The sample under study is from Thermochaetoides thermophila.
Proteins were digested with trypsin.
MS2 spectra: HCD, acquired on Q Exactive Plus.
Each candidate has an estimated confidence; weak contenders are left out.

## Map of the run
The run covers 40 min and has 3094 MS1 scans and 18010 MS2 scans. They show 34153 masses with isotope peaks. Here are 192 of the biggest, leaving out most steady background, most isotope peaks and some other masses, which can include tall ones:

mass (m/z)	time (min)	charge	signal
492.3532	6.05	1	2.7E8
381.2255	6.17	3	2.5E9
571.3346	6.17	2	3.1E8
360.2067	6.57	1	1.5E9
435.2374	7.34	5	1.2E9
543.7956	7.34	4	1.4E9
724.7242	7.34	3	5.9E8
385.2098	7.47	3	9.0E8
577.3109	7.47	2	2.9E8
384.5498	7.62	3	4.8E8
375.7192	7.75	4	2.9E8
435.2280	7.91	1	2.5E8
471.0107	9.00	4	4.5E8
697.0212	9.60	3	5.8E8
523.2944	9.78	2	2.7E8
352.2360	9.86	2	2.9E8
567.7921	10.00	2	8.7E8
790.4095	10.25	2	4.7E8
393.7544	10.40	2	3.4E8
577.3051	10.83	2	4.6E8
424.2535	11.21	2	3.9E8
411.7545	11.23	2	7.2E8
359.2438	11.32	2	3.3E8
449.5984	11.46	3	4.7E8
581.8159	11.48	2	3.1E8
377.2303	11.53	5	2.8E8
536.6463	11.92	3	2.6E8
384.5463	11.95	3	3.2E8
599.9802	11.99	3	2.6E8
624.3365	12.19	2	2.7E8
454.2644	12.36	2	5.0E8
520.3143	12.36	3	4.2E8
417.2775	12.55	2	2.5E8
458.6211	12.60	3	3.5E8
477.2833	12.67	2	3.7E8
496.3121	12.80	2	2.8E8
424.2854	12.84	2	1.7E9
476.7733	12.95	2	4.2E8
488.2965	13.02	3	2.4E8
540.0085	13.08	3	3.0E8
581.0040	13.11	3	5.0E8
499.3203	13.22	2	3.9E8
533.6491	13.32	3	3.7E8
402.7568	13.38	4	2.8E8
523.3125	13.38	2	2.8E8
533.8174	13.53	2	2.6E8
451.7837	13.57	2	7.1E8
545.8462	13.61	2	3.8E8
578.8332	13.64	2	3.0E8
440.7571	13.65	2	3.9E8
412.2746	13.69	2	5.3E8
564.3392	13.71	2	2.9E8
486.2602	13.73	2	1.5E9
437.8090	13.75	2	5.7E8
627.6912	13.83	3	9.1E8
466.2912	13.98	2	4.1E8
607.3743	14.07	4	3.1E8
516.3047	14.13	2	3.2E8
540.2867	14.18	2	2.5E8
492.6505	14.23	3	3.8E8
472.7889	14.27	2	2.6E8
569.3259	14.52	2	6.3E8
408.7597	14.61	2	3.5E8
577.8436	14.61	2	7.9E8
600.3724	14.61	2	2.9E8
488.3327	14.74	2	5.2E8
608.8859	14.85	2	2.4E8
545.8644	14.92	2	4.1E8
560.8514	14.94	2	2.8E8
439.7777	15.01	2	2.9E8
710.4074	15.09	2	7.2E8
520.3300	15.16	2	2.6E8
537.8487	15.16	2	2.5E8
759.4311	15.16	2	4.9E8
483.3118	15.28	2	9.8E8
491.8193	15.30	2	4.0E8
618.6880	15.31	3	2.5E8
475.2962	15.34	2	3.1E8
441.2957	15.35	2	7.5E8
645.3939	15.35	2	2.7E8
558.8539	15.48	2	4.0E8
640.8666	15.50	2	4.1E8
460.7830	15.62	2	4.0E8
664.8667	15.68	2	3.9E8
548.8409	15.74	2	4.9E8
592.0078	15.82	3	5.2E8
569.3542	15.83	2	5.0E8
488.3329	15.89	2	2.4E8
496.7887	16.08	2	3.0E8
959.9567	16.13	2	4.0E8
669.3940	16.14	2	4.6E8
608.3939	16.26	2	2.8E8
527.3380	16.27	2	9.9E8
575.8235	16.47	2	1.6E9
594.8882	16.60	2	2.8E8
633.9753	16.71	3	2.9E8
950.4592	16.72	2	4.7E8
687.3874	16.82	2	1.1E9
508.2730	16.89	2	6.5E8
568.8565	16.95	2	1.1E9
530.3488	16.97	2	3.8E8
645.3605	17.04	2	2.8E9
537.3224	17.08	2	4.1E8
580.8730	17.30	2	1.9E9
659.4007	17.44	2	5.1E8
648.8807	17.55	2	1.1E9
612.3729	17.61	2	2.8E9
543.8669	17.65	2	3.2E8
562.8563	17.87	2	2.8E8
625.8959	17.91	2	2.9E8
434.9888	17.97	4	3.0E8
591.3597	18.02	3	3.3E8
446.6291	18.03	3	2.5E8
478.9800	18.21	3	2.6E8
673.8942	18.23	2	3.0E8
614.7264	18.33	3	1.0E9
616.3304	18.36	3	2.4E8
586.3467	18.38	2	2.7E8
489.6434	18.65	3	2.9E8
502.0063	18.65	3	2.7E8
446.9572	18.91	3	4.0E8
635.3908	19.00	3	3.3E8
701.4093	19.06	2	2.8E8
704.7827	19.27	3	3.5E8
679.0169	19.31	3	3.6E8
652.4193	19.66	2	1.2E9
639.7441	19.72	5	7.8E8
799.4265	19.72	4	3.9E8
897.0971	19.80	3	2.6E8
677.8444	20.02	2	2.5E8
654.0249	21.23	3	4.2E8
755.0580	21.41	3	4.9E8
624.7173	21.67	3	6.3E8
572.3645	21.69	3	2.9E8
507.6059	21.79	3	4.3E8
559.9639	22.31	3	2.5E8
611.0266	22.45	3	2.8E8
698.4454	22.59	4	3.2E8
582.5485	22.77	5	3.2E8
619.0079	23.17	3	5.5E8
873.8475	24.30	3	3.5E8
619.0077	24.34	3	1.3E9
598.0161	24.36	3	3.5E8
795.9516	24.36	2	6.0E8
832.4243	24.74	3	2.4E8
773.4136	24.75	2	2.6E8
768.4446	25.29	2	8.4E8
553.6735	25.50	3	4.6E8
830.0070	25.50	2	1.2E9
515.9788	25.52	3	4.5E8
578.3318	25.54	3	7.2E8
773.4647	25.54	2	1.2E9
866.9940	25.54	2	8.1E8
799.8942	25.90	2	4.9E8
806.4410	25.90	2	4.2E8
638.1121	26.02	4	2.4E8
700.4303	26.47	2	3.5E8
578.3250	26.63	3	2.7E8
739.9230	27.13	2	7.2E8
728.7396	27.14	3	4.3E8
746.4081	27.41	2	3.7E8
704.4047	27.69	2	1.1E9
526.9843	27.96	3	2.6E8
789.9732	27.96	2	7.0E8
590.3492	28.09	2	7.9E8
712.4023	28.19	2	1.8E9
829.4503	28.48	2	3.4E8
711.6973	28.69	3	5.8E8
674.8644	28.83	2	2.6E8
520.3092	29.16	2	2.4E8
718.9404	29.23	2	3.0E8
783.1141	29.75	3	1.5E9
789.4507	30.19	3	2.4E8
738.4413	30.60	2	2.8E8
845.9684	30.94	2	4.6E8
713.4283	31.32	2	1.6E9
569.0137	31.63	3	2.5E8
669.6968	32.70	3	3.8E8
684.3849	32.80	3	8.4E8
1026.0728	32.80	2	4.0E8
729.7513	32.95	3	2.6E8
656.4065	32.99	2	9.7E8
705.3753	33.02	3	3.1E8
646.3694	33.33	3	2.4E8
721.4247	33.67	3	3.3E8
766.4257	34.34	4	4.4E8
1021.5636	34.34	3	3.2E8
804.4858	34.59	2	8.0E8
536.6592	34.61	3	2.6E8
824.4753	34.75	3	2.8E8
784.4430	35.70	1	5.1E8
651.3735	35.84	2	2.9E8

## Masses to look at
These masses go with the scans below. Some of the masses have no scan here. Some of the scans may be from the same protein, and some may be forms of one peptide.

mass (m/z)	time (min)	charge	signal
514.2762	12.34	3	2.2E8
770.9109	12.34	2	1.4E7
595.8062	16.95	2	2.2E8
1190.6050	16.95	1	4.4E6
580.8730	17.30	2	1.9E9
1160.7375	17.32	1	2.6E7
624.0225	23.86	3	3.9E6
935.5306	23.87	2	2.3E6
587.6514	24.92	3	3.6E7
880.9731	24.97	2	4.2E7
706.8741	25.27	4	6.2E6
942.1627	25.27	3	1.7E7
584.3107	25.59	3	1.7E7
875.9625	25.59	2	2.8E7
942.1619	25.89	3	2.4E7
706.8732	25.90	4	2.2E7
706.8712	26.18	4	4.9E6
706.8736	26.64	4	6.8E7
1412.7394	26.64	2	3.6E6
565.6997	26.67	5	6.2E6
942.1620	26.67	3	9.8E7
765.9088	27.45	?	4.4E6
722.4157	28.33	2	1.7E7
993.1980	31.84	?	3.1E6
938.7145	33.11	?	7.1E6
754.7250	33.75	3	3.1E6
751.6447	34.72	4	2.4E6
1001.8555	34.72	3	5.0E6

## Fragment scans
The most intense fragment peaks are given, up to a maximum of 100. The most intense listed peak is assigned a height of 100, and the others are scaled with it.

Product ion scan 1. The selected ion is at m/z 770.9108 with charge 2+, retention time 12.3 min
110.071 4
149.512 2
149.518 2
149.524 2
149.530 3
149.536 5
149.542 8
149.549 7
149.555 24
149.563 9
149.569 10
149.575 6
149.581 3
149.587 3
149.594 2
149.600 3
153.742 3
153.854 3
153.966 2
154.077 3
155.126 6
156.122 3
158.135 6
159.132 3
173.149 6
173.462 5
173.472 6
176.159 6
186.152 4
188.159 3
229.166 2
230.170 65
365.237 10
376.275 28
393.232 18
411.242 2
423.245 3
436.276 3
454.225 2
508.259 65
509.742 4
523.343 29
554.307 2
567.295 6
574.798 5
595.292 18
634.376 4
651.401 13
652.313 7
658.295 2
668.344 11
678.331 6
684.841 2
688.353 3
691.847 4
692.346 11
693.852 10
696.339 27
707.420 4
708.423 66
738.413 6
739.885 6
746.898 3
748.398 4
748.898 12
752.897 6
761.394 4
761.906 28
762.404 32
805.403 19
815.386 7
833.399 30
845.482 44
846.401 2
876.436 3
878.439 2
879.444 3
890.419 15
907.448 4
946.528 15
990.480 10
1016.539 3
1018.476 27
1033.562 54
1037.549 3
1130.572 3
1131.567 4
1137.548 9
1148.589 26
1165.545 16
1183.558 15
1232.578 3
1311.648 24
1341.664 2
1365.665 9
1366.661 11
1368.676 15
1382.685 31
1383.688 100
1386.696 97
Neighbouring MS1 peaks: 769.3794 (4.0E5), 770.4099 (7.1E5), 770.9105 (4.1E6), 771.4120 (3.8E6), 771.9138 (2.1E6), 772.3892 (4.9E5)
Interpreted peaks:
mz,ion
376.275,y1
523.343,y2
651.401,y3
708.423,y4
845.482,y5
423.245,y5++
946.528,y6
1033.562,y7
1148.589,y8
574.798,y8++
393.232,b1
508.259,b2
595.292,b3
696.339,b4
833.399,b5
890.419,b6
1018.476,b7
509.742,b7++
1165.545,b8
634.376,y3-NH3
1016.539,y7-NH3
1130.572,y8-H2O
1131.567,y8-NH3
678.331,b4-H2O
815.386,b5-H2O
365.237,a1
567.295,a3
668.344,a4
805.403,a5
990.480,a7
1137.548,a8
761.906,p-H2O++
762.404,p-NH3++
110.071,Imm-H
230.170,intact tag
Top candidate: (+229.16)-YDSTHGQFK(+229.16)
Conf.: confident, 99%

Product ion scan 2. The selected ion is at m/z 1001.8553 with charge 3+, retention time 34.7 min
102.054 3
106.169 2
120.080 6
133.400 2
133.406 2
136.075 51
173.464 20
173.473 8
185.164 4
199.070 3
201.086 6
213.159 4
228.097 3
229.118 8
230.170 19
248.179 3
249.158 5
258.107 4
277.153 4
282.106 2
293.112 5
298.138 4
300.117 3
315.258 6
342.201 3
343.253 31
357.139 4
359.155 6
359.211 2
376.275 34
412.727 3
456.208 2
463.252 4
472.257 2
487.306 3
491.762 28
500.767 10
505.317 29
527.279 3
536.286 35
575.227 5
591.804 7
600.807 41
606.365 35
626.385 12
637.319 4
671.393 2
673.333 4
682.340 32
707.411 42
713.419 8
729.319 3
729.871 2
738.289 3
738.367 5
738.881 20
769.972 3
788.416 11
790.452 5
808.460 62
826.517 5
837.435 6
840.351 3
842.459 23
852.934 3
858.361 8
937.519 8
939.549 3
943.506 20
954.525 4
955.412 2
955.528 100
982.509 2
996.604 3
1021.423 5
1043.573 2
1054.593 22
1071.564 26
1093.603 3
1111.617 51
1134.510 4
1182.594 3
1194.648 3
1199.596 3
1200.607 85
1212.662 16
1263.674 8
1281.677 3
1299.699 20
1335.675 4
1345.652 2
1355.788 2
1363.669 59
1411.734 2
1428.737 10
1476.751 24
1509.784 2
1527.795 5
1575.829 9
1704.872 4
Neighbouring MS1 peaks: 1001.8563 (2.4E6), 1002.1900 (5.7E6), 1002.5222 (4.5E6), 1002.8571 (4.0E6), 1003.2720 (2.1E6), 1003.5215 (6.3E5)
Interpreted peaks:
mz,ion
376.275,y1
505.317,y2
606.365,y3
707.411,y4
808.460,y5
955.528,y6
1054.593,y7
1111.617,y8
1212.662,y9
1299.699,y10
1428.737,y11
1527.795,y12
343.253,b1
626.385,b3
713.419,b4
842.459,b5
943.506,b6
1071.564,b8
1200.607,b9
1363.669,b10
1476.751,b11
1575.829,b12
1704.872,b13
487.306,y2-H2O
790.452,y5-H2O
937.519,y6-H2O
1093.603,y8-H2O
1194.648,y9-H2O
1281.677,y10-H2O
1509.784,y12-H2O
982.509,b7-H2O
1182.594,b9-H2O
1345.652,b10-H2O
315.258,a1
1043.573,a8
1335.675,a10
185.164,IV-CO internal
201.086,AE internal
213.159,IV internal
229.118,VE internal
249.158,YI-CO internal
258.107,GAE internal
277.153,YI internal
293.112,EY internal
342.201,IVE internal
359.155,ETGA internal
102.054,Imm-E
120.080,Imm-F
136.075,Imm-Y
230.170,intact tag
Top candidate: (+229.16)-IPWSETGAEYIVESTGVFTTTEK(+229.16)
Conf.: confident, 99%

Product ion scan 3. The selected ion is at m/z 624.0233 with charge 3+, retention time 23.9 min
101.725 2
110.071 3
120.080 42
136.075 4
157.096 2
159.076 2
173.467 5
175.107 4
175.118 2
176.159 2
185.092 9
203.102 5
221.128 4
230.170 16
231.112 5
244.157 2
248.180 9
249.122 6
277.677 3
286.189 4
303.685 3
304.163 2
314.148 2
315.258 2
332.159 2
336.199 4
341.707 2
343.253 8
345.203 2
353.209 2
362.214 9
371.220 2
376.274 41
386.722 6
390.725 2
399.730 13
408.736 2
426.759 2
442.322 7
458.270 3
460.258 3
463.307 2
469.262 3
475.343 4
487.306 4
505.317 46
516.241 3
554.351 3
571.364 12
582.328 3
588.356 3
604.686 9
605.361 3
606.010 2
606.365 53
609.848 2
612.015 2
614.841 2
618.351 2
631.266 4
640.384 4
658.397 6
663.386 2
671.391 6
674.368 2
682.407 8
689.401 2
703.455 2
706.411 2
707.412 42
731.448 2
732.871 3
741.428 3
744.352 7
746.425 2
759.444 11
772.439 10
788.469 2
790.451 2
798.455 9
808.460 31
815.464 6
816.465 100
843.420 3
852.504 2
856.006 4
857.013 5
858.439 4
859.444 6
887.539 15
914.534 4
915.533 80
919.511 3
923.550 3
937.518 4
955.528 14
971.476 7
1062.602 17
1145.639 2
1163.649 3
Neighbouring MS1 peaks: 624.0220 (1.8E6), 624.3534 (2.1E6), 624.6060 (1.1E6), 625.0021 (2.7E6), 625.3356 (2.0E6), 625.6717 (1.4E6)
Compared with scan 2, this peptide measures about 1133.50 Da lighter. Shared peaks include that scan's b1, y1, y2, y3, y4, y5 and y6. Moved by the same mass: that scan's b12 to 442.322 (b2 here), b13 to 571.364 (b3 here).
Interpreted peaks:
mz,ion
376.274,y1
505.317,y2
606.365,y3
303.685,y3++
707.412,y4
808.460,y5
955.528,y6
343.253,b1
442.322,b2
571.364,b3
658.397,b4
759.444,b5
816.465,b6
915.533,b7
1062.602,b8
1163.649,b9
487.306,y2-H2O
244.157,y2-H2O++
588.356,y3-H2O
689.401,y4-H2O
345.203,y4-H2O++
790.451,y5-H2O
937.518,y6-H2O
469.262,y6-H2O++
640.384,b4-H2O
741.428,b5-H2O
798.455,b6-H2O
1145.639,b9-H2O
315.258,a1
731.448,a5
788.469,a6
887.539,a7
618.351,p-NH3+++
157.096,GV internal
159.076,TG internal
175.107,TT-CO internal
185.092,TT-H2O internal
203.102,TT internal
221.128,FT-CO internal
231.112,FT-H2O internal
249.122,FT internal
304.163,GVF internal
120.080,Imm-F
230.170,intact tag
Top candidate: (+229.16)-IVESTGVFTTTEK(+229.16)
Conf.: confident, 99%

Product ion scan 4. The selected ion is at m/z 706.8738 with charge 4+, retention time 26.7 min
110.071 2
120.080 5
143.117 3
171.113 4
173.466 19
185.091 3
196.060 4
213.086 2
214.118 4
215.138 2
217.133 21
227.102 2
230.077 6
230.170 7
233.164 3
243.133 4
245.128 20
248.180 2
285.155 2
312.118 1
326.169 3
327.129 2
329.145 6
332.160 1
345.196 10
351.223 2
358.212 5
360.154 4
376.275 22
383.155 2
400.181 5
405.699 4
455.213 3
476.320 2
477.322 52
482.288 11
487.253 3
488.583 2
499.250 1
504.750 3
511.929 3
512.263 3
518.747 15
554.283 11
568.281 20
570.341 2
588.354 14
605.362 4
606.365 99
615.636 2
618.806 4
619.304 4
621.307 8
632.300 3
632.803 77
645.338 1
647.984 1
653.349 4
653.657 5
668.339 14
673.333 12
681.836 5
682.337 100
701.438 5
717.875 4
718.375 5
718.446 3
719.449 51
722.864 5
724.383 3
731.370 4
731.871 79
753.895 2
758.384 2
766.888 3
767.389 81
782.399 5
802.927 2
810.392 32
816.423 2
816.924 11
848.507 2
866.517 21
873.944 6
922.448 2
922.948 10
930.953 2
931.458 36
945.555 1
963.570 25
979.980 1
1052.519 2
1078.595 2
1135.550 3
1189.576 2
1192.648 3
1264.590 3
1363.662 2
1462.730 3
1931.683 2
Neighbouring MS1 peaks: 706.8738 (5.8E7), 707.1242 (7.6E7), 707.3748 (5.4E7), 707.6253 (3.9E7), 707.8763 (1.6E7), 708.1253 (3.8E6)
Interpreted peaks:
mz,ion
376.275,y1
477.322,y2
606.365,y3
719.449,y4
866.517,y5
963.570,y6
482.288,y6++
1078.595,y7
1192.648,y8
345.196,b1
673.333,b4
810.392,b5
405.699,b5++
518.747,b7++
1135.550,b8
568.281,b8++
1264.590,b9
632.803,b9++
1363.662,b10
682.337,b10++
1462.730,b11
731.871,b11++
767.389,b12++
816.924,b13++
873.944,b14++
931.458,b15++
979.980,b16++
588.354,y3-H2O
701.438,y4-H2O
351.223,y4-H2O++
848.507,y5-H2O
945.555,y6-H2O
722.864,b11-H2O++
758.384,b12-H2O++
922.448,b15-H2O++
922.948,b15-NH3++
645.338,a4
782.399,a5
143.117,VA-CO internal
171.113,VA internal
185.091,DP-CO internal
213.086,DP internal
214.118,VN internal
215.138,IE-CO internal
217.133,PF-CO internal
227.102,PE internal
230.077,ND internal
243.133,IE internal
245.128,PF internal
285.155,AVN internal
326.169,PEV internal
327.129,NDP internal
329.145,AQE internal
358.212,PFI internal
360.154,DPF internal
400.181,AVND internal
455.213,PEVE internal
487.253,PFIE internal
554.283,PEVEV internal
653.349,PEVEVV internal
110.071,Imm-H
120.080,Imm-F
230.170,intact tag
Top candidate: (+229.16)-N(+0.98)AQEHPEVEVVAVNDPFIETK(+229.16)
Conf.: confident, 98%

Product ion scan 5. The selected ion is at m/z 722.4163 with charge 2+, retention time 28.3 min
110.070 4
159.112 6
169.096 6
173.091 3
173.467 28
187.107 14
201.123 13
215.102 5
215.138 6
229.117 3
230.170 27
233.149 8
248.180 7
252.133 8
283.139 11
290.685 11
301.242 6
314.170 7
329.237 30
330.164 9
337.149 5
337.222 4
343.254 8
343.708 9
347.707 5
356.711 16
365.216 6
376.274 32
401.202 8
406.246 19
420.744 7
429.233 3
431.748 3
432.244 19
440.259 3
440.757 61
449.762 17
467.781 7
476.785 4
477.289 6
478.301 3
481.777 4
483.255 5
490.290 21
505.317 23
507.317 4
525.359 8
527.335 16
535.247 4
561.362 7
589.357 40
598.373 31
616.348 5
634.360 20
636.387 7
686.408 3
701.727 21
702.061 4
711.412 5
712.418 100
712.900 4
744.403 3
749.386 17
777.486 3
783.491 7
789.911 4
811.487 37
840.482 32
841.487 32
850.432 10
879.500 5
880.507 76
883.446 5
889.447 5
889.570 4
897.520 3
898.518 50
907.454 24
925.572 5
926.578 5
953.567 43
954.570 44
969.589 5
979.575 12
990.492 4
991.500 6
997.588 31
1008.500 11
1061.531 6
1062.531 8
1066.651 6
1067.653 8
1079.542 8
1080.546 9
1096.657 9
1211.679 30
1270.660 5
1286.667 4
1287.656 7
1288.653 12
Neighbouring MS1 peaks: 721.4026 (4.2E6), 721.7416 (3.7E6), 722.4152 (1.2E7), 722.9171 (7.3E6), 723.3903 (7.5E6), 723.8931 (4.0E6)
Interpreted peaks:
mz,ion
233.149,y2
329.237,b1
527.335,b3
598.373,b4
712.418,b5
811.487,b6
898.518,b7
997.588,b8
1096.657,b9
1211.679,b10
215.138,y2-H2O
330.164,y3-H2O
429.233,y4-H2O
880.507,b7-H2O
979.575,b8-H2O
301.242,a1
783.491,a6
969.589,a8
314.170,VVD internal
401.202,SVVD internal
483.255,PTANV internal
230.170,intact tag
Top candidate: (+229.16)-VPTANVSVVDLT
Conf.: confident, 99%

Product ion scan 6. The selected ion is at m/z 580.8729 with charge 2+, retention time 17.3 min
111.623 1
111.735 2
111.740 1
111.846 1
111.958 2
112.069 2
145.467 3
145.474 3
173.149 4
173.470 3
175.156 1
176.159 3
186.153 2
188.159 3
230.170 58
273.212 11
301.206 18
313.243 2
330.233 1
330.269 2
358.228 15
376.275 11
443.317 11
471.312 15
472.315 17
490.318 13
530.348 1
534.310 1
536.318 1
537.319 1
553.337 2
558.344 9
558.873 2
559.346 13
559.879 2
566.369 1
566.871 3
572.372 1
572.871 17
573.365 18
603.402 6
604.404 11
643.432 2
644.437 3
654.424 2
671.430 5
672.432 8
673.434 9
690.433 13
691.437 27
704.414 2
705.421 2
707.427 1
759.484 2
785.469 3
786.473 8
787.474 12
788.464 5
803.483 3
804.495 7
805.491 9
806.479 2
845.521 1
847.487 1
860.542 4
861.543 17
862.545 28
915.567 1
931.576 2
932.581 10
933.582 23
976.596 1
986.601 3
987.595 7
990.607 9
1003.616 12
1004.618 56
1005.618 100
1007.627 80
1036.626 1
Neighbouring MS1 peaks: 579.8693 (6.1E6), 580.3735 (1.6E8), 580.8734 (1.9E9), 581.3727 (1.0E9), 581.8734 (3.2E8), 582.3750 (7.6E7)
Interpreted peaks:
mz,ion
376.275,y1
490.318,y2
603.402,y3
690.433,y4
860.542,y6
301.206,b1
358.228,b2
471.312,b3
558.344,b4
671.430,b5
785.469,b6
273.212,a1
330.233,a2
443.317,a3
530.348,a4
643.432,a5
230.170,intact tag
Top candidate: (+229.16)-AGISLNK(+229.16)
Conf.: confident, 99%

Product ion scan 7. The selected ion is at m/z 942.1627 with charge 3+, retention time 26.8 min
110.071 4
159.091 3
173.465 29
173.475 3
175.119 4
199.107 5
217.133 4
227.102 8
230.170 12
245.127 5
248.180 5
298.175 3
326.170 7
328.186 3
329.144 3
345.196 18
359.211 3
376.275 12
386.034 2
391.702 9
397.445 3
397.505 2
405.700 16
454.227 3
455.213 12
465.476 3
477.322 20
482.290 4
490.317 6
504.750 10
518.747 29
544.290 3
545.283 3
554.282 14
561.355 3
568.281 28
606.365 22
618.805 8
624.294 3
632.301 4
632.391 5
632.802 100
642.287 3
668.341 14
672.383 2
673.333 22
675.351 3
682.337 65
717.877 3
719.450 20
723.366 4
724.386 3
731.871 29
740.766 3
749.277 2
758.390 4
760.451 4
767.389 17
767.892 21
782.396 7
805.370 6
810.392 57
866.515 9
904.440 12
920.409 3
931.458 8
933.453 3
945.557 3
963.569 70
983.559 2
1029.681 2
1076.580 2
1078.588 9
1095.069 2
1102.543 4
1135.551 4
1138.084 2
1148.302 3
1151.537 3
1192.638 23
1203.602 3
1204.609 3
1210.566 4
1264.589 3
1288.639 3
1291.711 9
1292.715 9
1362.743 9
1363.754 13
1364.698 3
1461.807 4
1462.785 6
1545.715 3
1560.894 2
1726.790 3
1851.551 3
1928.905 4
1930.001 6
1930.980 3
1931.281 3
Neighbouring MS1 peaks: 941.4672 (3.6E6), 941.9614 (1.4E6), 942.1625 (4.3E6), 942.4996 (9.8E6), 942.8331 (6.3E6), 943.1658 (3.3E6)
Same neutral mass as scan 4, at another charge and at about the same time. Recurring here: that scan's y2, y3, y4, y5, y6, y6++, y7 and y8.
Interpreted peaks:
mz,ion
376.275,y1
477.322,y2
606.365,y3
719.450,y4
866.515,y5
963.569,y6
482.290,y6++
1078.588,y7
1192.638,y8
1291.711,y9
1362.743,y10
1461.807,y11
1076.580,y17++
345.196,b1
544.290,b3
673.333,b4
810.392,b5
405.700,b5++
454.227,b6++
518.747,b7++
1135.551,b8
568.281,b8++
1264.589,b9
632.802,b9++
682.337,b10++
731.871,b11++
767.389,b12++
931.458,b15++
945.557,y6-H2O
624.294,b9-NH3++
758.390,b12-H2O++
782.396,a5
199.107,PE-CO internal
217.133,PF-CO internal
227.102,PE internal
245.127,PF internal
326.170,PEV internal
328.186,VEV internal
329.144,AQE internal
455.213,PEVE internal
554.282,PEVEV internal
110.071,Imm-H
230.170,intact tag
767.892,b12++ 13C
1292.715,y9 13C
1363.754,y10 13C
Top candidate: (+229.16)-N(+0.98)AQEHPEVEVVAVNDPFIETK(+229.16)
Conf.: confident, 98%

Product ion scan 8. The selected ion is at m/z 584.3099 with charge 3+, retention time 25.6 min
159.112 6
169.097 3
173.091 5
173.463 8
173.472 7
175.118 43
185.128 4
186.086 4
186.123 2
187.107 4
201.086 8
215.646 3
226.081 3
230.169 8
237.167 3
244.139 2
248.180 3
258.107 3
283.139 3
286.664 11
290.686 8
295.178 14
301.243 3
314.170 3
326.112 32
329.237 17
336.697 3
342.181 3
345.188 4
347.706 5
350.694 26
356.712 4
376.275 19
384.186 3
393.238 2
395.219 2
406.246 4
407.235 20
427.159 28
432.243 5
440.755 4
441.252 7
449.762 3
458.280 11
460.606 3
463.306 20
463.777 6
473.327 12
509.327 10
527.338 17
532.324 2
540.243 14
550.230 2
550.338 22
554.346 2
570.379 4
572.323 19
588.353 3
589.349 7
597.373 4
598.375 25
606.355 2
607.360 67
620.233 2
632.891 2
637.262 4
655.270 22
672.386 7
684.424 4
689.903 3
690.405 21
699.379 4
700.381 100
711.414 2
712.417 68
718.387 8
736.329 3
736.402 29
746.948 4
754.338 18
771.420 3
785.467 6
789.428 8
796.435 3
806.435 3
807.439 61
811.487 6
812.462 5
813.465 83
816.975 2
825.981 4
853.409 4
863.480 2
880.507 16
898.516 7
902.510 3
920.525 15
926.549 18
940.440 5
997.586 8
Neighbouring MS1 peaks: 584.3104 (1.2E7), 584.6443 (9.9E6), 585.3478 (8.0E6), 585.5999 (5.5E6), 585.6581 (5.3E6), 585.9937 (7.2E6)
Relative to scan 5, the neutral mass is about 307.09 Da heavier. Recurring here: scan 5's b1, b3, b4, b5, b6, b7 and b8. Shifted by that mass: scan 5's y2 to 540.243 (y4 here).
Interpreted peaks:
mz,ion
175.118,y1
326.112,y2
427.159,y3
540.243,y4
655.270,y5
754.338,y6
853.409,y7
940.440,y8
329.237,b1
527.338,b3
598.375,b4
712.417,b5
811.487,b6
898.516,b7
997.586,b8
637.262,y5-H2O
736.329,y6-H2O
509.327,b3-H2O
880.507,b7-H2O
301.243,a1
570.379,a4
684.424,a5
314.170,VVD internal
384.186,PTAN internal
230.169,intact tag
Top candidate: (+229.16)-VPTANVSVVDLTC(+47.98)R
Conf.: probable, 90%

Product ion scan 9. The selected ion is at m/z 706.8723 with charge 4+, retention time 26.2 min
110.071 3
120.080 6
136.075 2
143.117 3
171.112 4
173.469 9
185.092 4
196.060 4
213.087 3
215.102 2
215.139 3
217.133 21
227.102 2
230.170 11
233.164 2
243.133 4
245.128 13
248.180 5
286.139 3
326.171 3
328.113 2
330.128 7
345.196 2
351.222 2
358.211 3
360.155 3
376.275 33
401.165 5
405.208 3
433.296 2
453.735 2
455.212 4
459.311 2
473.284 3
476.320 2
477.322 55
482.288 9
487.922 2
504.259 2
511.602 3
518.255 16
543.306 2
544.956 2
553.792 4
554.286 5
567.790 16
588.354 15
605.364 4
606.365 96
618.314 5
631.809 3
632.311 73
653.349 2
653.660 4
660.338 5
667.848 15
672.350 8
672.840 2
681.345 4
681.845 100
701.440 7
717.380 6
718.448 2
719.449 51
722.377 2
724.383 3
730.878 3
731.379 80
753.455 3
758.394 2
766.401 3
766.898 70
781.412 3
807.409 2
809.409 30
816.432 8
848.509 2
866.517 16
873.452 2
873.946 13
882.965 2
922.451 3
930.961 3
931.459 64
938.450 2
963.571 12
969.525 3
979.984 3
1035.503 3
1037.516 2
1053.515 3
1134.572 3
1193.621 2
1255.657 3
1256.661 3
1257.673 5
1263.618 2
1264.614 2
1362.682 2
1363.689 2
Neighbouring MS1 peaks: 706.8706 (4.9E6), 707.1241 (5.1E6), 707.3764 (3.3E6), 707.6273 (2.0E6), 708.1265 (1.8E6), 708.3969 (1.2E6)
Same precursor as scan 4. A modification may sit on another residue here, which would move the fragments between the two sites. Shared peaks include that scan's b16++, y1, y2, y3, y4, y5, y6 and y6++.
Interpreted peaks:
mz,ion
376.275,y1
477.322,y2
606.365,y3
719.449,y4
866.517,y5
963.571,y6
482.288,y6++
1193.621,y8
543.306,b3
672.350,b4
809.409,b5
405.208,b5++
453.735,b6++
1035.503,b7
518.255,b7++
1134.572,b8
567.790,b8++
1263.618,b9
632.311,b9++
1362.682,b10
681.845,b10++
731.379,b11++
766.898,b12++
816.432,b13++
873.946,b14++
931.459,b15++
979.984,b16++
1053.515,b17++
459.311,y2-H2O
588.354,y3-H2O
701.440,y4-H2O
351.222,y4-H2O++
848.509,y5-H2O
473.284,y6-H2O++
672.840,b10-H2O++
722.377,b11-H2O++
922.451,b15-H2O++
781.412,a5
143.117,VA-CO internal
171.112,VA internal
185.092,DP-CO internal
213.087,DP internal
215.102,VN(+0.98) internal
215.139,IE-CO internal
217.133,PF-CO internal
227.102,PE internal
243.133,IE internal
245.128,PF internal
286.139,AVN(+0.98) internal
326.171,PEV internal
328.113,N(+0.98)DP internal
330.128,VN(+0.98)D internal
358.211,PFI internal
360.155,DPF internal
401.165,AVN(+0.98)D internal
455.212,PEVE internal
653.349,PEVEVV internal
110.071,Imm-H
120.080,Imm-F
230.170,intact tag
1264.614,b9 13C
1363.689,b10 13C
Top candidate: (+229.16)-NAQEHPEVEVVAVN(+0.98)DPFIETK(+229.16)
Conf.: confident, 98%

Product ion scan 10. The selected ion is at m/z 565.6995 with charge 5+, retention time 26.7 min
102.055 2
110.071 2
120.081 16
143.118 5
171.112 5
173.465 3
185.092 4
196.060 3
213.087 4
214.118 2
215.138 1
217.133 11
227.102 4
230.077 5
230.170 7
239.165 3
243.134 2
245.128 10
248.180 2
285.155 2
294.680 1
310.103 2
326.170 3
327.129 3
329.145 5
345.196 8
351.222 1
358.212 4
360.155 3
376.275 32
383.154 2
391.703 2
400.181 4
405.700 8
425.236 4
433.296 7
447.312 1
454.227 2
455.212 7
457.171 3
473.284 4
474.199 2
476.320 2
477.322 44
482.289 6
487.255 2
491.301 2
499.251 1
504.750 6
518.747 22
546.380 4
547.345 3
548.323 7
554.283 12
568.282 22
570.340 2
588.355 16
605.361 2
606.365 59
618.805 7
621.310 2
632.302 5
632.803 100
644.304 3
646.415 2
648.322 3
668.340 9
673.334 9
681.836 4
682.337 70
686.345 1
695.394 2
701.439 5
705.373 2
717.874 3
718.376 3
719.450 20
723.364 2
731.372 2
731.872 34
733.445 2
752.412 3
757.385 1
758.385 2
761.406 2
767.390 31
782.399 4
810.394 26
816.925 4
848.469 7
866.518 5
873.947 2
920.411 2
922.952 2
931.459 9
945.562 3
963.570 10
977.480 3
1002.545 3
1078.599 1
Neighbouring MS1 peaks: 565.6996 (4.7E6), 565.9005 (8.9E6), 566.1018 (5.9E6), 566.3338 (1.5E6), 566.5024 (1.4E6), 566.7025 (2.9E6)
The same neutral mass as scan 9, in a different charge state. A modification may sit on another residue here, which would move the fragments between the two sites. Recurring here: that scan's b15++, y1, y2, y3, y4, y5, y6 and y6++.
Interpreted peaks:
mz,ion
376.275,y1
477.322,y2
239.165,y2++
606.365,y3
719.450,y4
866.518,y5
963.570,y6
482.289,y6++
1078.599,y7
345.196,b1
673.334,b4
810.394,b5
405.700,b5++
454.227,b6++
518.747,b7++
568.282,b8++
632.803,b9++
682.337,b10++
731.872,b11++
767.390,b12++
816.925,b13++
873.947,b14++
931.459,b15++
588.355,y3-H2O
294.680,y3-H2O++
701.439,y4-H2O
351.222,y4-H2O++
945.562,y6-H2O
473.284,y6-H2O++
723.364,b11-NH3++
758.385,b12-H2O++
922.952,b15-NH3++
782.399,a5
143.118,VA-CO internal
171.112,VA internal
185.092,DP-CO internal
213.087,DP internal
214.118,VN internal
215.138,IE-CO internal
217.133,PF-CO internal
227.102,PE internal
230.077,ND internal
243.134,IE internal
245.128,PF internal
285.155,AVN internal
326.170,PEV internal
327.129,NDP internal
329.145,AQE internal
358.212,PFI internal
360.155,DPF internal
400.181,AVND internal
455.212,PEVE internal
474.199,NDPF internal
487.255,PFIE internal
554.283,PEVEV internal
102.055,Imm-E
110.071,Imm-H
120.081,Imm-F
230.170,intact tag
Top candidate: (+229.16)-N(+0.98)AQEHPEVEVVAVNDPFIETK(+229.16)
Conf.: confident, 98%

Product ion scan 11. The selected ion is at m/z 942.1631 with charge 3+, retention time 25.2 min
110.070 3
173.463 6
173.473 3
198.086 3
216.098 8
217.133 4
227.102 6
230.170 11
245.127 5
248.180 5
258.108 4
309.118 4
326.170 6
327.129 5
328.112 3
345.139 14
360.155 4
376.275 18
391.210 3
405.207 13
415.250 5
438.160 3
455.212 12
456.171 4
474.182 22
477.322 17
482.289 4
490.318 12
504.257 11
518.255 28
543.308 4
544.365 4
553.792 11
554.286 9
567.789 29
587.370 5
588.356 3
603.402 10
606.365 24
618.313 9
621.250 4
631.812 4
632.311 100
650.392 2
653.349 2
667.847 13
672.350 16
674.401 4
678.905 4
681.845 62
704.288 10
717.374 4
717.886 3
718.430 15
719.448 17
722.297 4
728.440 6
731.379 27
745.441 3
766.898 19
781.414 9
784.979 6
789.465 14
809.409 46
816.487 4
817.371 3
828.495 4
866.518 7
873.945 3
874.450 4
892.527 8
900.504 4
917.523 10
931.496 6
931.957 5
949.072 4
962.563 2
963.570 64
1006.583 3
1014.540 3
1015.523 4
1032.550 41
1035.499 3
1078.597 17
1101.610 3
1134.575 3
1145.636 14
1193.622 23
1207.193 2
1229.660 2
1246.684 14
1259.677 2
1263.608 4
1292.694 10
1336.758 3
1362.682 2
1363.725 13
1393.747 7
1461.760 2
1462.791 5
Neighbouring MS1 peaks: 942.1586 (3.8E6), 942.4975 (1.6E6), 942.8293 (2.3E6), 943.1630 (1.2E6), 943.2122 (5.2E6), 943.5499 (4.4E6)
Same precursor as scan 7, but 2 min earlier. A modification may sit on another residue here, which would move the fragments between the two sites. The peaks in common include scan 7's y1, y2, y3, y4, y5, y6, y6++ and y7.
Interpreted peaks:
mz,ion
376.275,y1
477.322,y2
606.365,y3
719.448,y4
866.518,y5
963.570,y6
482.289,y6++
1078.597,y7
1193.622,y8
1292.694,y9
1363.725,y10
1462.791,y11
415.250,b2
543.308,b3
672.350,b4
809.409,b5
405.207,b5++
1035.499,b7
518.255,b7++
1134.575,b8
567.789,b8++
1263.608,b9
632.311,b9++
1362.682,b10
681.845,b10++
1461.760,b11
731.379,b11++
766.898,b12++
873.945,b14++
588.356,y3-H2O
781.414,a5
217.133,PF-CO internal
227.102,PE internal
245.127,PF internal
258.108,QE internal
326.170,PEV internal
328.112,N(+0.98)DP internal
360.155,DPF internal
455.212,PEVE internal
653.349,PEVEVV internal
110.070,Imm-H
230.170,intact tag
874.450,b14++ 13C
Top candidate: (+229.16)-NAQEHPEVEVVAVN(+0.98)DPFIETK(+229.16)
Conf.: confident, 99%

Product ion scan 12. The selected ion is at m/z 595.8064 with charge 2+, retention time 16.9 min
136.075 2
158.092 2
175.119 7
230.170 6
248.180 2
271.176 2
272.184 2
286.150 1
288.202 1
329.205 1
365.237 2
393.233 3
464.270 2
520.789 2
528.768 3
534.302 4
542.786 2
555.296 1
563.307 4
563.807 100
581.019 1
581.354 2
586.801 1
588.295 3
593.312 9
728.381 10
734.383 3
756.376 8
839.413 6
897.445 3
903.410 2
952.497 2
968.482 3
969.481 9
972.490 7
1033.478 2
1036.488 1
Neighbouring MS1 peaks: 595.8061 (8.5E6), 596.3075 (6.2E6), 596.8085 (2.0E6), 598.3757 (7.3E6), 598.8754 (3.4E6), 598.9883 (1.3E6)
Interpreted peaks:
mz,ion
175.119,y1
288.202,y2
393.233,b1
464.270,b2
593.312,b3
756.376,b4
903.410,b5
158.092,y1-NH3
271.176,y2-NH3
534.302,y4-CH4SO
734.383,y6-CH4SO
839.413,b5-CH4SO
952.497,b6-CH4SO
365.237,a1
728.381,a4
563.807,p-CH4SO++
586.801,p-H2O++
136.075,Imm-Y
230.170,intact tag
Top candidate: (+229.16)-YAEYM(+15.99)LR
Conf.: confident, 99%

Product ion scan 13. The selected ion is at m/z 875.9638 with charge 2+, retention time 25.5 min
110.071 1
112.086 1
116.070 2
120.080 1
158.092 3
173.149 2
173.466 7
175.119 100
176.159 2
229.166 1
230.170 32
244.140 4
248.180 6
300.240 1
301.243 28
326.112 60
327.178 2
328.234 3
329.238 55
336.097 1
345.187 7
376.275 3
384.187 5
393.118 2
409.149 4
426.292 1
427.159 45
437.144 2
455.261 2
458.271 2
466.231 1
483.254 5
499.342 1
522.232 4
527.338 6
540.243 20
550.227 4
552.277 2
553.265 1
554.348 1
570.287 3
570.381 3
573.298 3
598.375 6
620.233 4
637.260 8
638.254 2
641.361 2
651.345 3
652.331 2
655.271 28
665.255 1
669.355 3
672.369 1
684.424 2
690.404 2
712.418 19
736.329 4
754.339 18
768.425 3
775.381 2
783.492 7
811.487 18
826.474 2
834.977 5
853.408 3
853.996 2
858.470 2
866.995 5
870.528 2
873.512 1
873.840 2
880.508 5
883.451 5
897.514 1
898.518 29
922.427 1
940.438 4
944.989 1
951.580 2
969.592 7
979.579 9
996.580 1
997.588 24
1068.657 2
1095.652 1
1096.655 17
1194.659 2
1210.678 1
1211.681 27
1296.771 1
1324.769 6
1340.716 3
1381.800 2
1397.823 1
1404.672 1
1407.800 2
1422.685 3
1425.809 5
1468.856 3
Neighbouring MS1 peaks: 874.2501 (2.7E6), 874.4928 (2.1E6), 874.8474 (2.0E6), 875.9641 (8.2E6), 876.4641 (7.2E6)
Same neutral mass as scan 8, at another charge and at about the same time. Recurring here: scan 8's y1, y2, y3, y4, y5, y6, y7 and y8.
Interpreted peaks:
mz,ion
175.119,y1
326.112,y2
427.159,y3
540.243,y4
655.271,y5
754.339,y6
853.408,y7
940.438,y8
1422.685,y13
329.238,b1
426.292,b2
527.338,b3
598.375,b4
712.418,b5
811.487,b6
898.518,b7
997.588,b8
1096.655,b9
1211.681,b10
1324.769,b11
1425.809,b12
158.092,y1-NH3
409.149,y3-H2O
522.232,y4-H2O
637.260,y5-H2O
736.329,y6-H2O
922.427,y8-H2O
1404.672,y13-H2O
880.508,b7-H2O
979.579,b8-H2O
1194.659,b10-NH3
1407.800,b12-H2O
301.243,a1
499.342,a3
570.381,a4
684.424,a5
783.492,a6
870.528,a7
969.592,a8
1068.657,a9
1296.771,a11
1397.823,a12
384.187,PTAN internal
483.254,PTANV internal
570.287,PTANVS internal
112.086,Imm-R-NH3
230.170,intact tag
Top candidate: (+229.16)-VPTANVSVVDLTC(+47.98)R
Conf.: probable, 90%

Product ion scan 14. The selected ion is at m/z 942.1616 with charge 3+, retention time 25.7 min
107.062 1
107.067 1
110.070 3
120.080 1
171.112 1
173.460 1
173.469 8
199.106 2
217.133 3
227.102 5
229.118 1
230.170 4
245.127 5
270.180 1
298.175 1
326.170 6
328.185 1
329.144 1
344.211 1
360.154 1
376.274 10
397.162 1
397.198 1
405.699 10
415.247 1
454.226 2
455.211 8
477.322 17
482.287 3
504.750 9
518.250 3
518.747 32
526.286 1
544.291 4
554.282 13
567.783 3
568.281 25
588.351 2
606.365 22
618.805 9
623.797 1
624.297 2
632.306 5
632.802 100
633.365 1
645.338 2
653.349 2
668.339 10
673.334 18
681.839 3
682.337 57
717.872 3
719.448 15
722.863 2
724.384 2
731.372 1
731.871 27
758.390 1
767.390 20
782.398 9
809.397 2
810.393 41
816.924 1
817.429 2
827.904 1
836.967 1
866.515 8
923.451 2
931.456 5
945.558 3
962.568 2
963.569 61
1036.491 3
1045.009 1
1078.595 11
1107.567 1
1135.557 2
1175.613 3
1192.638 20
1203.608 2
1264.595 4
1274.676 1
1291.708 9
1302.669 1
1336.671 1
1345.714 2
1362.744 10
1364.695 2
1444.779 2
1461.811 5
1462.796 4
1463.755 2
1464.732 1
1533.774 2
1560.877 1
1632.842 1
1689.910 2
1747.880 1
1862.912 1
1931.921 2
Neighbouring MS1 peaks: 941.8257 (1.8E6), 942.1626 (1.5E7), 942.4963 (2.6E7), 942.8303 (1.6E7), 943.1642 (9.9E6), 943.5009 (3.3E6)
The same neutral mass as scan 10, at another charge. A modification may sit on another residue here, which would move the fragments between the two sites. Recurring here: scan 10's y1, y2, y3, y4, y5, y6, y6++ and y7.
Interpreted peaks:
mz,ion
376.274,y1
477.322,y2
606.365,y3
719.448,y4
866.515,y5
963.569,y6
482.287,y6++
1078.595,y7
1192.638,y8
1291.708,y9
1362.744,y10
1461.811,y11
1560.877,y12
1689.910,y13
344.211,b1
415.247,b2
544.291,b3
673.334,b4
810.393,b5
405.699,b5++
454.226,b6++
1036.491,b7
518.747,b7++
1135.557,b8
568.281,b8++
1264.595,b9
632.802,b9++
682.337,b10++
731.871,b11++
1533.774,b12
767.390,b12++
1632.842,b13
816.924,b13++
931.456,b15++
588.351,y3-H2O
945.558,y6-H2O
1175.613,y8-NH3
1274.676,y9-NH3
1345.714,y10-NH3
1444.779,y11-NH3
526.286,b3-H2O
623.797,b9-H2O++
722.863,b11-H2O++
758.390,b12-H2O++
1045.009,b17-NH3++
645.338,a4
782.398,a5
1107.567,a8
171.112,VA internal
199.106,PE-CO internal
217.133,PF-CO internal
227.102,PE internal
229.118,EV internal
245.127,PF internal
270.180,VVA internal
326.170,PEV internal
328.185,VEV internal
329.144,VND internal
360.154,DPF internal
455.211,PEVE internal
554.282,PEVEV internal
653.349,PEVEVV internal
110.070,Imm-H
120.080,Imm-F
230.170,intact tag
817.429,b13++ 13C
Top candidate: (+229.16)-NAQ(+0.98)EHPEVEVVAVNDPFIETK(+229.16)
Conf.: confident, 98%

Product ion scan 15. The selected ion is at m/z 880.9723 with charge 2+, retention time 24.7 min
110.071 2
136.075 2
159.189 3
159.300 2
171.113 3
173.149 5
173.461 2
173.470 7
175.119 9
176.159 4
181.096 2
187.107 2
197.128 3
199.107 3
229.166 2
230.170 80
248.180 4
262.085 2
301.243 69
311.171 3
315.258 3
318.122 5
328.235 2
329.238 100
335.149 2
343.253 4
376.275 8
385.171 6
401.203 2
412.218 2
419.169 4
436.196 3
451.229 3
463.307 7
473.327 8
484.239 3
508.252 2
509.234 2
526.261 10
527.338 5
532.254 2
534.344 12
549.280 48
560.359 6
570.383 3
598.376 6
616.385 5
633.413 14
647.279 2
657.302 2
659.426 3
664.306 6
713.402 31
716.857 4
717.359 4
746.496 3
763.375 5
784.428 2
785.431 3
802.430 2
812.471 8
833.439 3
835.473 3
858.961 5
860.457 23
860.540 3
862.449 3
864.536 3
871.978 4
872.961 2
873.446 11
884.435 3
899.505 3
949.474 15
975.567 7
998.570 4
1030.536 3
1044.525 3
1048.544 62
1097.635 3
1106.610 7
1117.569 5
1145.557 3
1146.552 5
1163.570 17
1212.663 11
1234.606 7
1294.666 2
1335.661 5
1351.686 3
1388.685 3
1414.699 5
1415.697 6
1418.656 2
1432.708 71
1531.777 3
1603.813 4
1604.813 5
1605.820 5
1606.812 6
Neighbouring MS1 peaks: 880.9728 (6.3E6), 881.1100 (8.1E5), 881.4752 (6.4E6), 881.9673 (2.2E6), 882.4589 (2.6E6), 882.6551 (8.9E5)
Relative to scan 13, the neutral mass is about 10.02 Da heavier. Shared peaks include scan 13's b1, b3, b4 and y1. Shifted by that mass: that scan's y13 to 1432.708.
Interpreted peaks:
mz,ion
175.119,y1
335.149,y2
436.196,y3
549.280,y4
664.306,y5
763.375,y6
862.449,y7
949.474,y8
1048.544,y9
1163.570,y10
1234.606,y11
1335.661,y12
1432.708,y13
716.857,y13++
329.238,b1
527.338,b3
598.376,b4
713.402,b5
812.471,b6
899.505,b7
998.570,b8
1097.635,b9
1212.663,b10
318.122,y2-NH3
419.169,y3-NH3
532.254,y4-NH3
647.279,y5-NH3
1030.536,y9-H2O
1145.557,y10-H2O
1146.552,y10-NH3
1414.699,y13-H2O
301.243,a1
570.383,a4
171.113,PT-CO internal
181.096,PT-H2O internal
187.107,VS internal
199.107,PT internal
262.085,TC(+57.02) internal
385.171,PTAN(+0.98) internal
401.203,N(+0.98)VSV internal
484.239,PTAN(+0.98)V internal
230.170,intact tag
717.359,y13++ 13C
1415.697,y13-H2O 13C
Top candidate: (+229.16)-VPTAN(+0.98)VSVVDLTC(+57.02)R
Conf.: confident, 99%

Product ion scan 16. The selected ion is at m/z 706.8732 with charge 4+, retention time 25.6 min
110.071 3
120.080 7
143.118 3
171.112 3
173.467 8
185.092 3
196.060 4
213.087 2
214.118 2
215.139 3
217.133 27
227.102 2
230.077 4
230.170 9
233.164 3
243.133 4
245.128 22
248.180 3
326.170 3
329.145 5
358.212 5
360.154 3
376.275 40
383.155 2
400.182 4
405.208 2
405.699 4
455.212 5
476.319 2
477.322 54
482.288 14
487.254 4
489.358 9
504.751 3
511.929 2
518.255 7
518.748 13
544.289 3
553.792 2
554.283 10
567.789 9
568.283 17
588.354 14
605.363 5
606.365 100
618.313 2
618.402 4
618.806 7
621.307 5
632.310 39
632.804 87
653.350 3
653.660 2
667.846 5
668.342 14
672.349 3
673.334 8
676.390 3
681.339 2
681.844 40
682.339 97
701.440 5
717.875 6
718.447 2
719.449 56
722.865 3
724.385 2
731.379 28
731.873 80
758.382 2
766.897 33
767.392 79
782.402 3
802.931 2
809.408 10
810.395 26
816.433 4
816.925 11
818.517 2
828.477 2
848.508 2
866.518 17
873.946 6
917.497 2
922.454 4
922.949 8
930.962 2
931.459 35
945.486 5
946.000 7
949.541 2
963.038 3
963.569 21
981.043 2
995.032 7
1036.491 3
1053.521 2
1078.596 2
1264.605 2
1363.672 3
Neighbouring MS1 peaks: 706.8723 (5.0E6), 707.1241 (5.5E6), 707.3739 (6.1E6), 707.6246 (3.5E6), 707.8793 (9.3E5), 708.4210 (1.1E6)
Same neutral mass as scan 14, at another charge and at about the same time. A modification may sit on another residue here, which would move the fragments between the two sites. Recurring here: scan 14's y1, y2, y3, y4, y5, y6, y6++ and y7.
Interpreted peaks:
mz,ion
376.275,y1
477.322,y2
606.365,y3
719.449,y4
866.518,y5
963.569,y6
482.288,y6++
1078.596,y7
544.289,b3
673.334,b4
810.395,b5
405.699,b5++
1036.491,b7
518.748,b7++
568.283,b8++
1264.605,b9
632.804,b9++
1363.672,b10
682.339,b10++
731.873,b11++
767.392,b12++
816.925,b13++
873.946,b14++
931.459,b15++
1053.521,b17++
588.354,y3-H2O
701.440,y4-H2O
848.508,y5-H2O
722.865,b11-H2O++
758.382,b12-H2O++
922.454,b15-H2O++
922.949,b15-NH3++
782.402,a5
143.118,VA-CO internal
171.112,VA internal
185.092,DP-CO internal
213.087,DP internal
214.118,VN internal
215.139,IE-CO internal
217.133,PF-CO internal
227.102,PE internal
230.077,ND internal
243.133,IE internal
245.128,PF internal
326.170,PEV internal
329.145,AQE internal
358.212,PFI internal
360.154,DPF internal
400.182,AVND internal
455.212,PEVE internal
487.254,PFIE internal
554.283,PEVEV internal
653.350,PEVEVV internal
110.071,Imm-H
120.080,Imm-F
230.170,intact tag
Top candidate: (+229.16)-N(+0.98)AQEHPEVEVVAVNDPFIETK(+229.16)
Conf.: probable, 85%
Competing matches: (+229.16)-NAQ(+0.98)EHPEVEVVAVNDPFIETK(+229.16) (unlikely, 10%)

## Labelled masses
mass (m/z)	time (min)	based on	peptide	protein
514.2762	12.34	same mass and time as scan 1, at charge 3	(+229.16)-YDSTHGQFK(+229.16)	Glyceraldehyde-3-phosphate dehydrogenase (G0RXZ8)
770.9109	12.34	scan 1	(+229.16)-YDSTHGQFK(+229.16)	Glyceraldehyde-3-phosphate dehydrogenase (G0RXZ8)
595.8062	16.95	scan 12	(+229.16)-YAEYM(+15.99)LR	Glyceraldehyde-3-phosphate dehydrogenase (G0RXZ8)
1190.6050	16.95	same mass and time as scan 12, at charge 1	(+229.16)-YAEYM(+15.99)LR	Glyceraldehyde-3-phosphate dehydrogenase (G0RXZ8)
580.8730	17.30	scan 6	(+229.16)-AGISLNK(+229.16)	Glyceraldehyde-3-phosphate dehydrogenase (G0RXZ8)
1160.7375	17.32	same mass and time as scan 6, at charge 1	(+229.16)-AGISLNK(+229.16)	Glyceraldehyde-3-phosphate dehydrogenase (G0RXZ8)
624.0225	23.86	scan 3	(+229.16)-IVESTGVFTTTEK(+229.16)	Glyceraldehyde-3-phosphate dehydrogenase (G0RXZ8)
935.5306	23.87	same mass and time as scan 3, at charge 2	(+229.16)-IVESTGVFTTTEK(+229.16)	Glyceraldehyde-3-phosphate dehydrogenase (G0RXZ8)
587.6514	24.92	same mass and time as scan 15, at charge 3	(+229.16)-VPTAN(+0.98)VSVVDLTC(+57.02)R	Glyceraldehyde-3-phosphate dehydrogenase (G0RXZ8)
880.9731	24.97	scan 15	(+229.16)-VPTAN(+0.98)VSVVDLTC(+57.02)R	Glyceraldehyde-3-phosphate dehydrogenase (G0RXZ8)
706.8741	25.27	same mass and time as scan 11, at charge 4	(+229.16)-NAQEHPEVEVVAVN(+0.98)DPFIETK(+229.16)	Glyceraldehyde-3-phosphate dehydrogenase (G0RXZ8)
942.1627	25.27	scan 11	(+229.16)-NAQEHPEVEVVAVN(+0.98)DPFIETK(+229.16)	Glyceraldehyde-3-phosphate dehydrogenase (G0RXZ8)
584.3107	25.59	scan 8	(+229.16)-VPTANVSVVDLTC(+47.98)R	Glyceraldehyde-3-phosphate dehydrogenase (G0RXZ8)
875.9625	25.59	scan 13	(+229.16)-VPTANVSVVDLTC(+47.98)R	Glyceraldehyde-3-phosphate dehydrogenase (G0RXZ8)
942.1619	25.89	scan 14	(+229.16)-NAQ(+0.98)EHPEVEVVAVNDPFIETK(+229.16)	Glyceraldehyde-3-phosphate dehydrogenase (G0RXZ8)
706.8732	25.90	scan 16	(+229.16)-N(+0.98)AQEHPEVEVVAVNDPFIETK(+229.16) (site uncertain)	Glyceraldehyde-3-phosphate dehydrogenase (G0RXZ8)
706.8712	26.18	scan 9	(+229.16)-NAQEHPEVEVVAVN(+0.98)DPFIETK(+229.16)	Glyceraldehyde-3-phosphate dehydrogenase (G0RXZ8)
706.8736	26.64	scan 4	(+229.16)-N(+0.98)AQEHPEVEVVAVNDPFIETK(+229.16)	Glyceraldehyde-3-phosphate dehydrogenase (G0RXZ8)
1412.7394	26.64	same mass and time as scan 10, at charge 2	(+229.16)-N(+0.98)AQEHPEVEVVAVNDPFIETK(+229.16)	Glyceraldehyde-3-phosphate dehydrogenase (G0RXZ8)
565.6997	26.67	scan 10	(+229.16)-N(+0.98)AQEHPEVEVVAVNDPFIETK(+229.16)	Glyceraldehyde-3-phosphate dehydrogenase (G0RXZ8)
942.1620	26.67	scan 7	(+229.16)-N(+0.98)AQEHPEVEVVAVNDPFIETK(+229.16)	Glyceraldehyde-3-phosphate dehydrogenase (G0RXZ8)
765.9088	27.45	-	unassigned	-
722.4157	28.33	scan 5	(+229.16)-VPTANVSVVDLT	Glyceraldehyde-3-phosphate dehydrogenase (G0RXZ8)
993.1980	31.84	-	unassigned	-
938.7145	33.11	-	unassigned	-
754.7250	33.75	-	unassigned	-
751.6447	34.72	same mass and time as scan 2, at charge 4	(+229.16)-IPWSETGAEYIVESTGVFTTTEK(+229.16)	Glyceraldehyde-3-phosphate dehydrogenase (G0RXZ8)
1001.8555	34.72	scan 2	(+229.16)-IPWSETGAEYIVESTGVFTTTEK(+229.16)	Glyceraldehyde-3-phosphate dehydrogenase (G0RXZ8)

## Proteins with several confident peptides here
- Scans 1, 2, 3, 4, 5, 6, 7, 8, 9, 10, 11, 12, 13, 14, 15 and 16: 8 peptides of Glyceraldehyde-3-phosphate dehydrogenase (CTHT_0004880, G0RXZ8, Chaetomium thermophilum). These scans cover residues 20-56, 84-106, 234-247 and 298-304 of its 338 residues.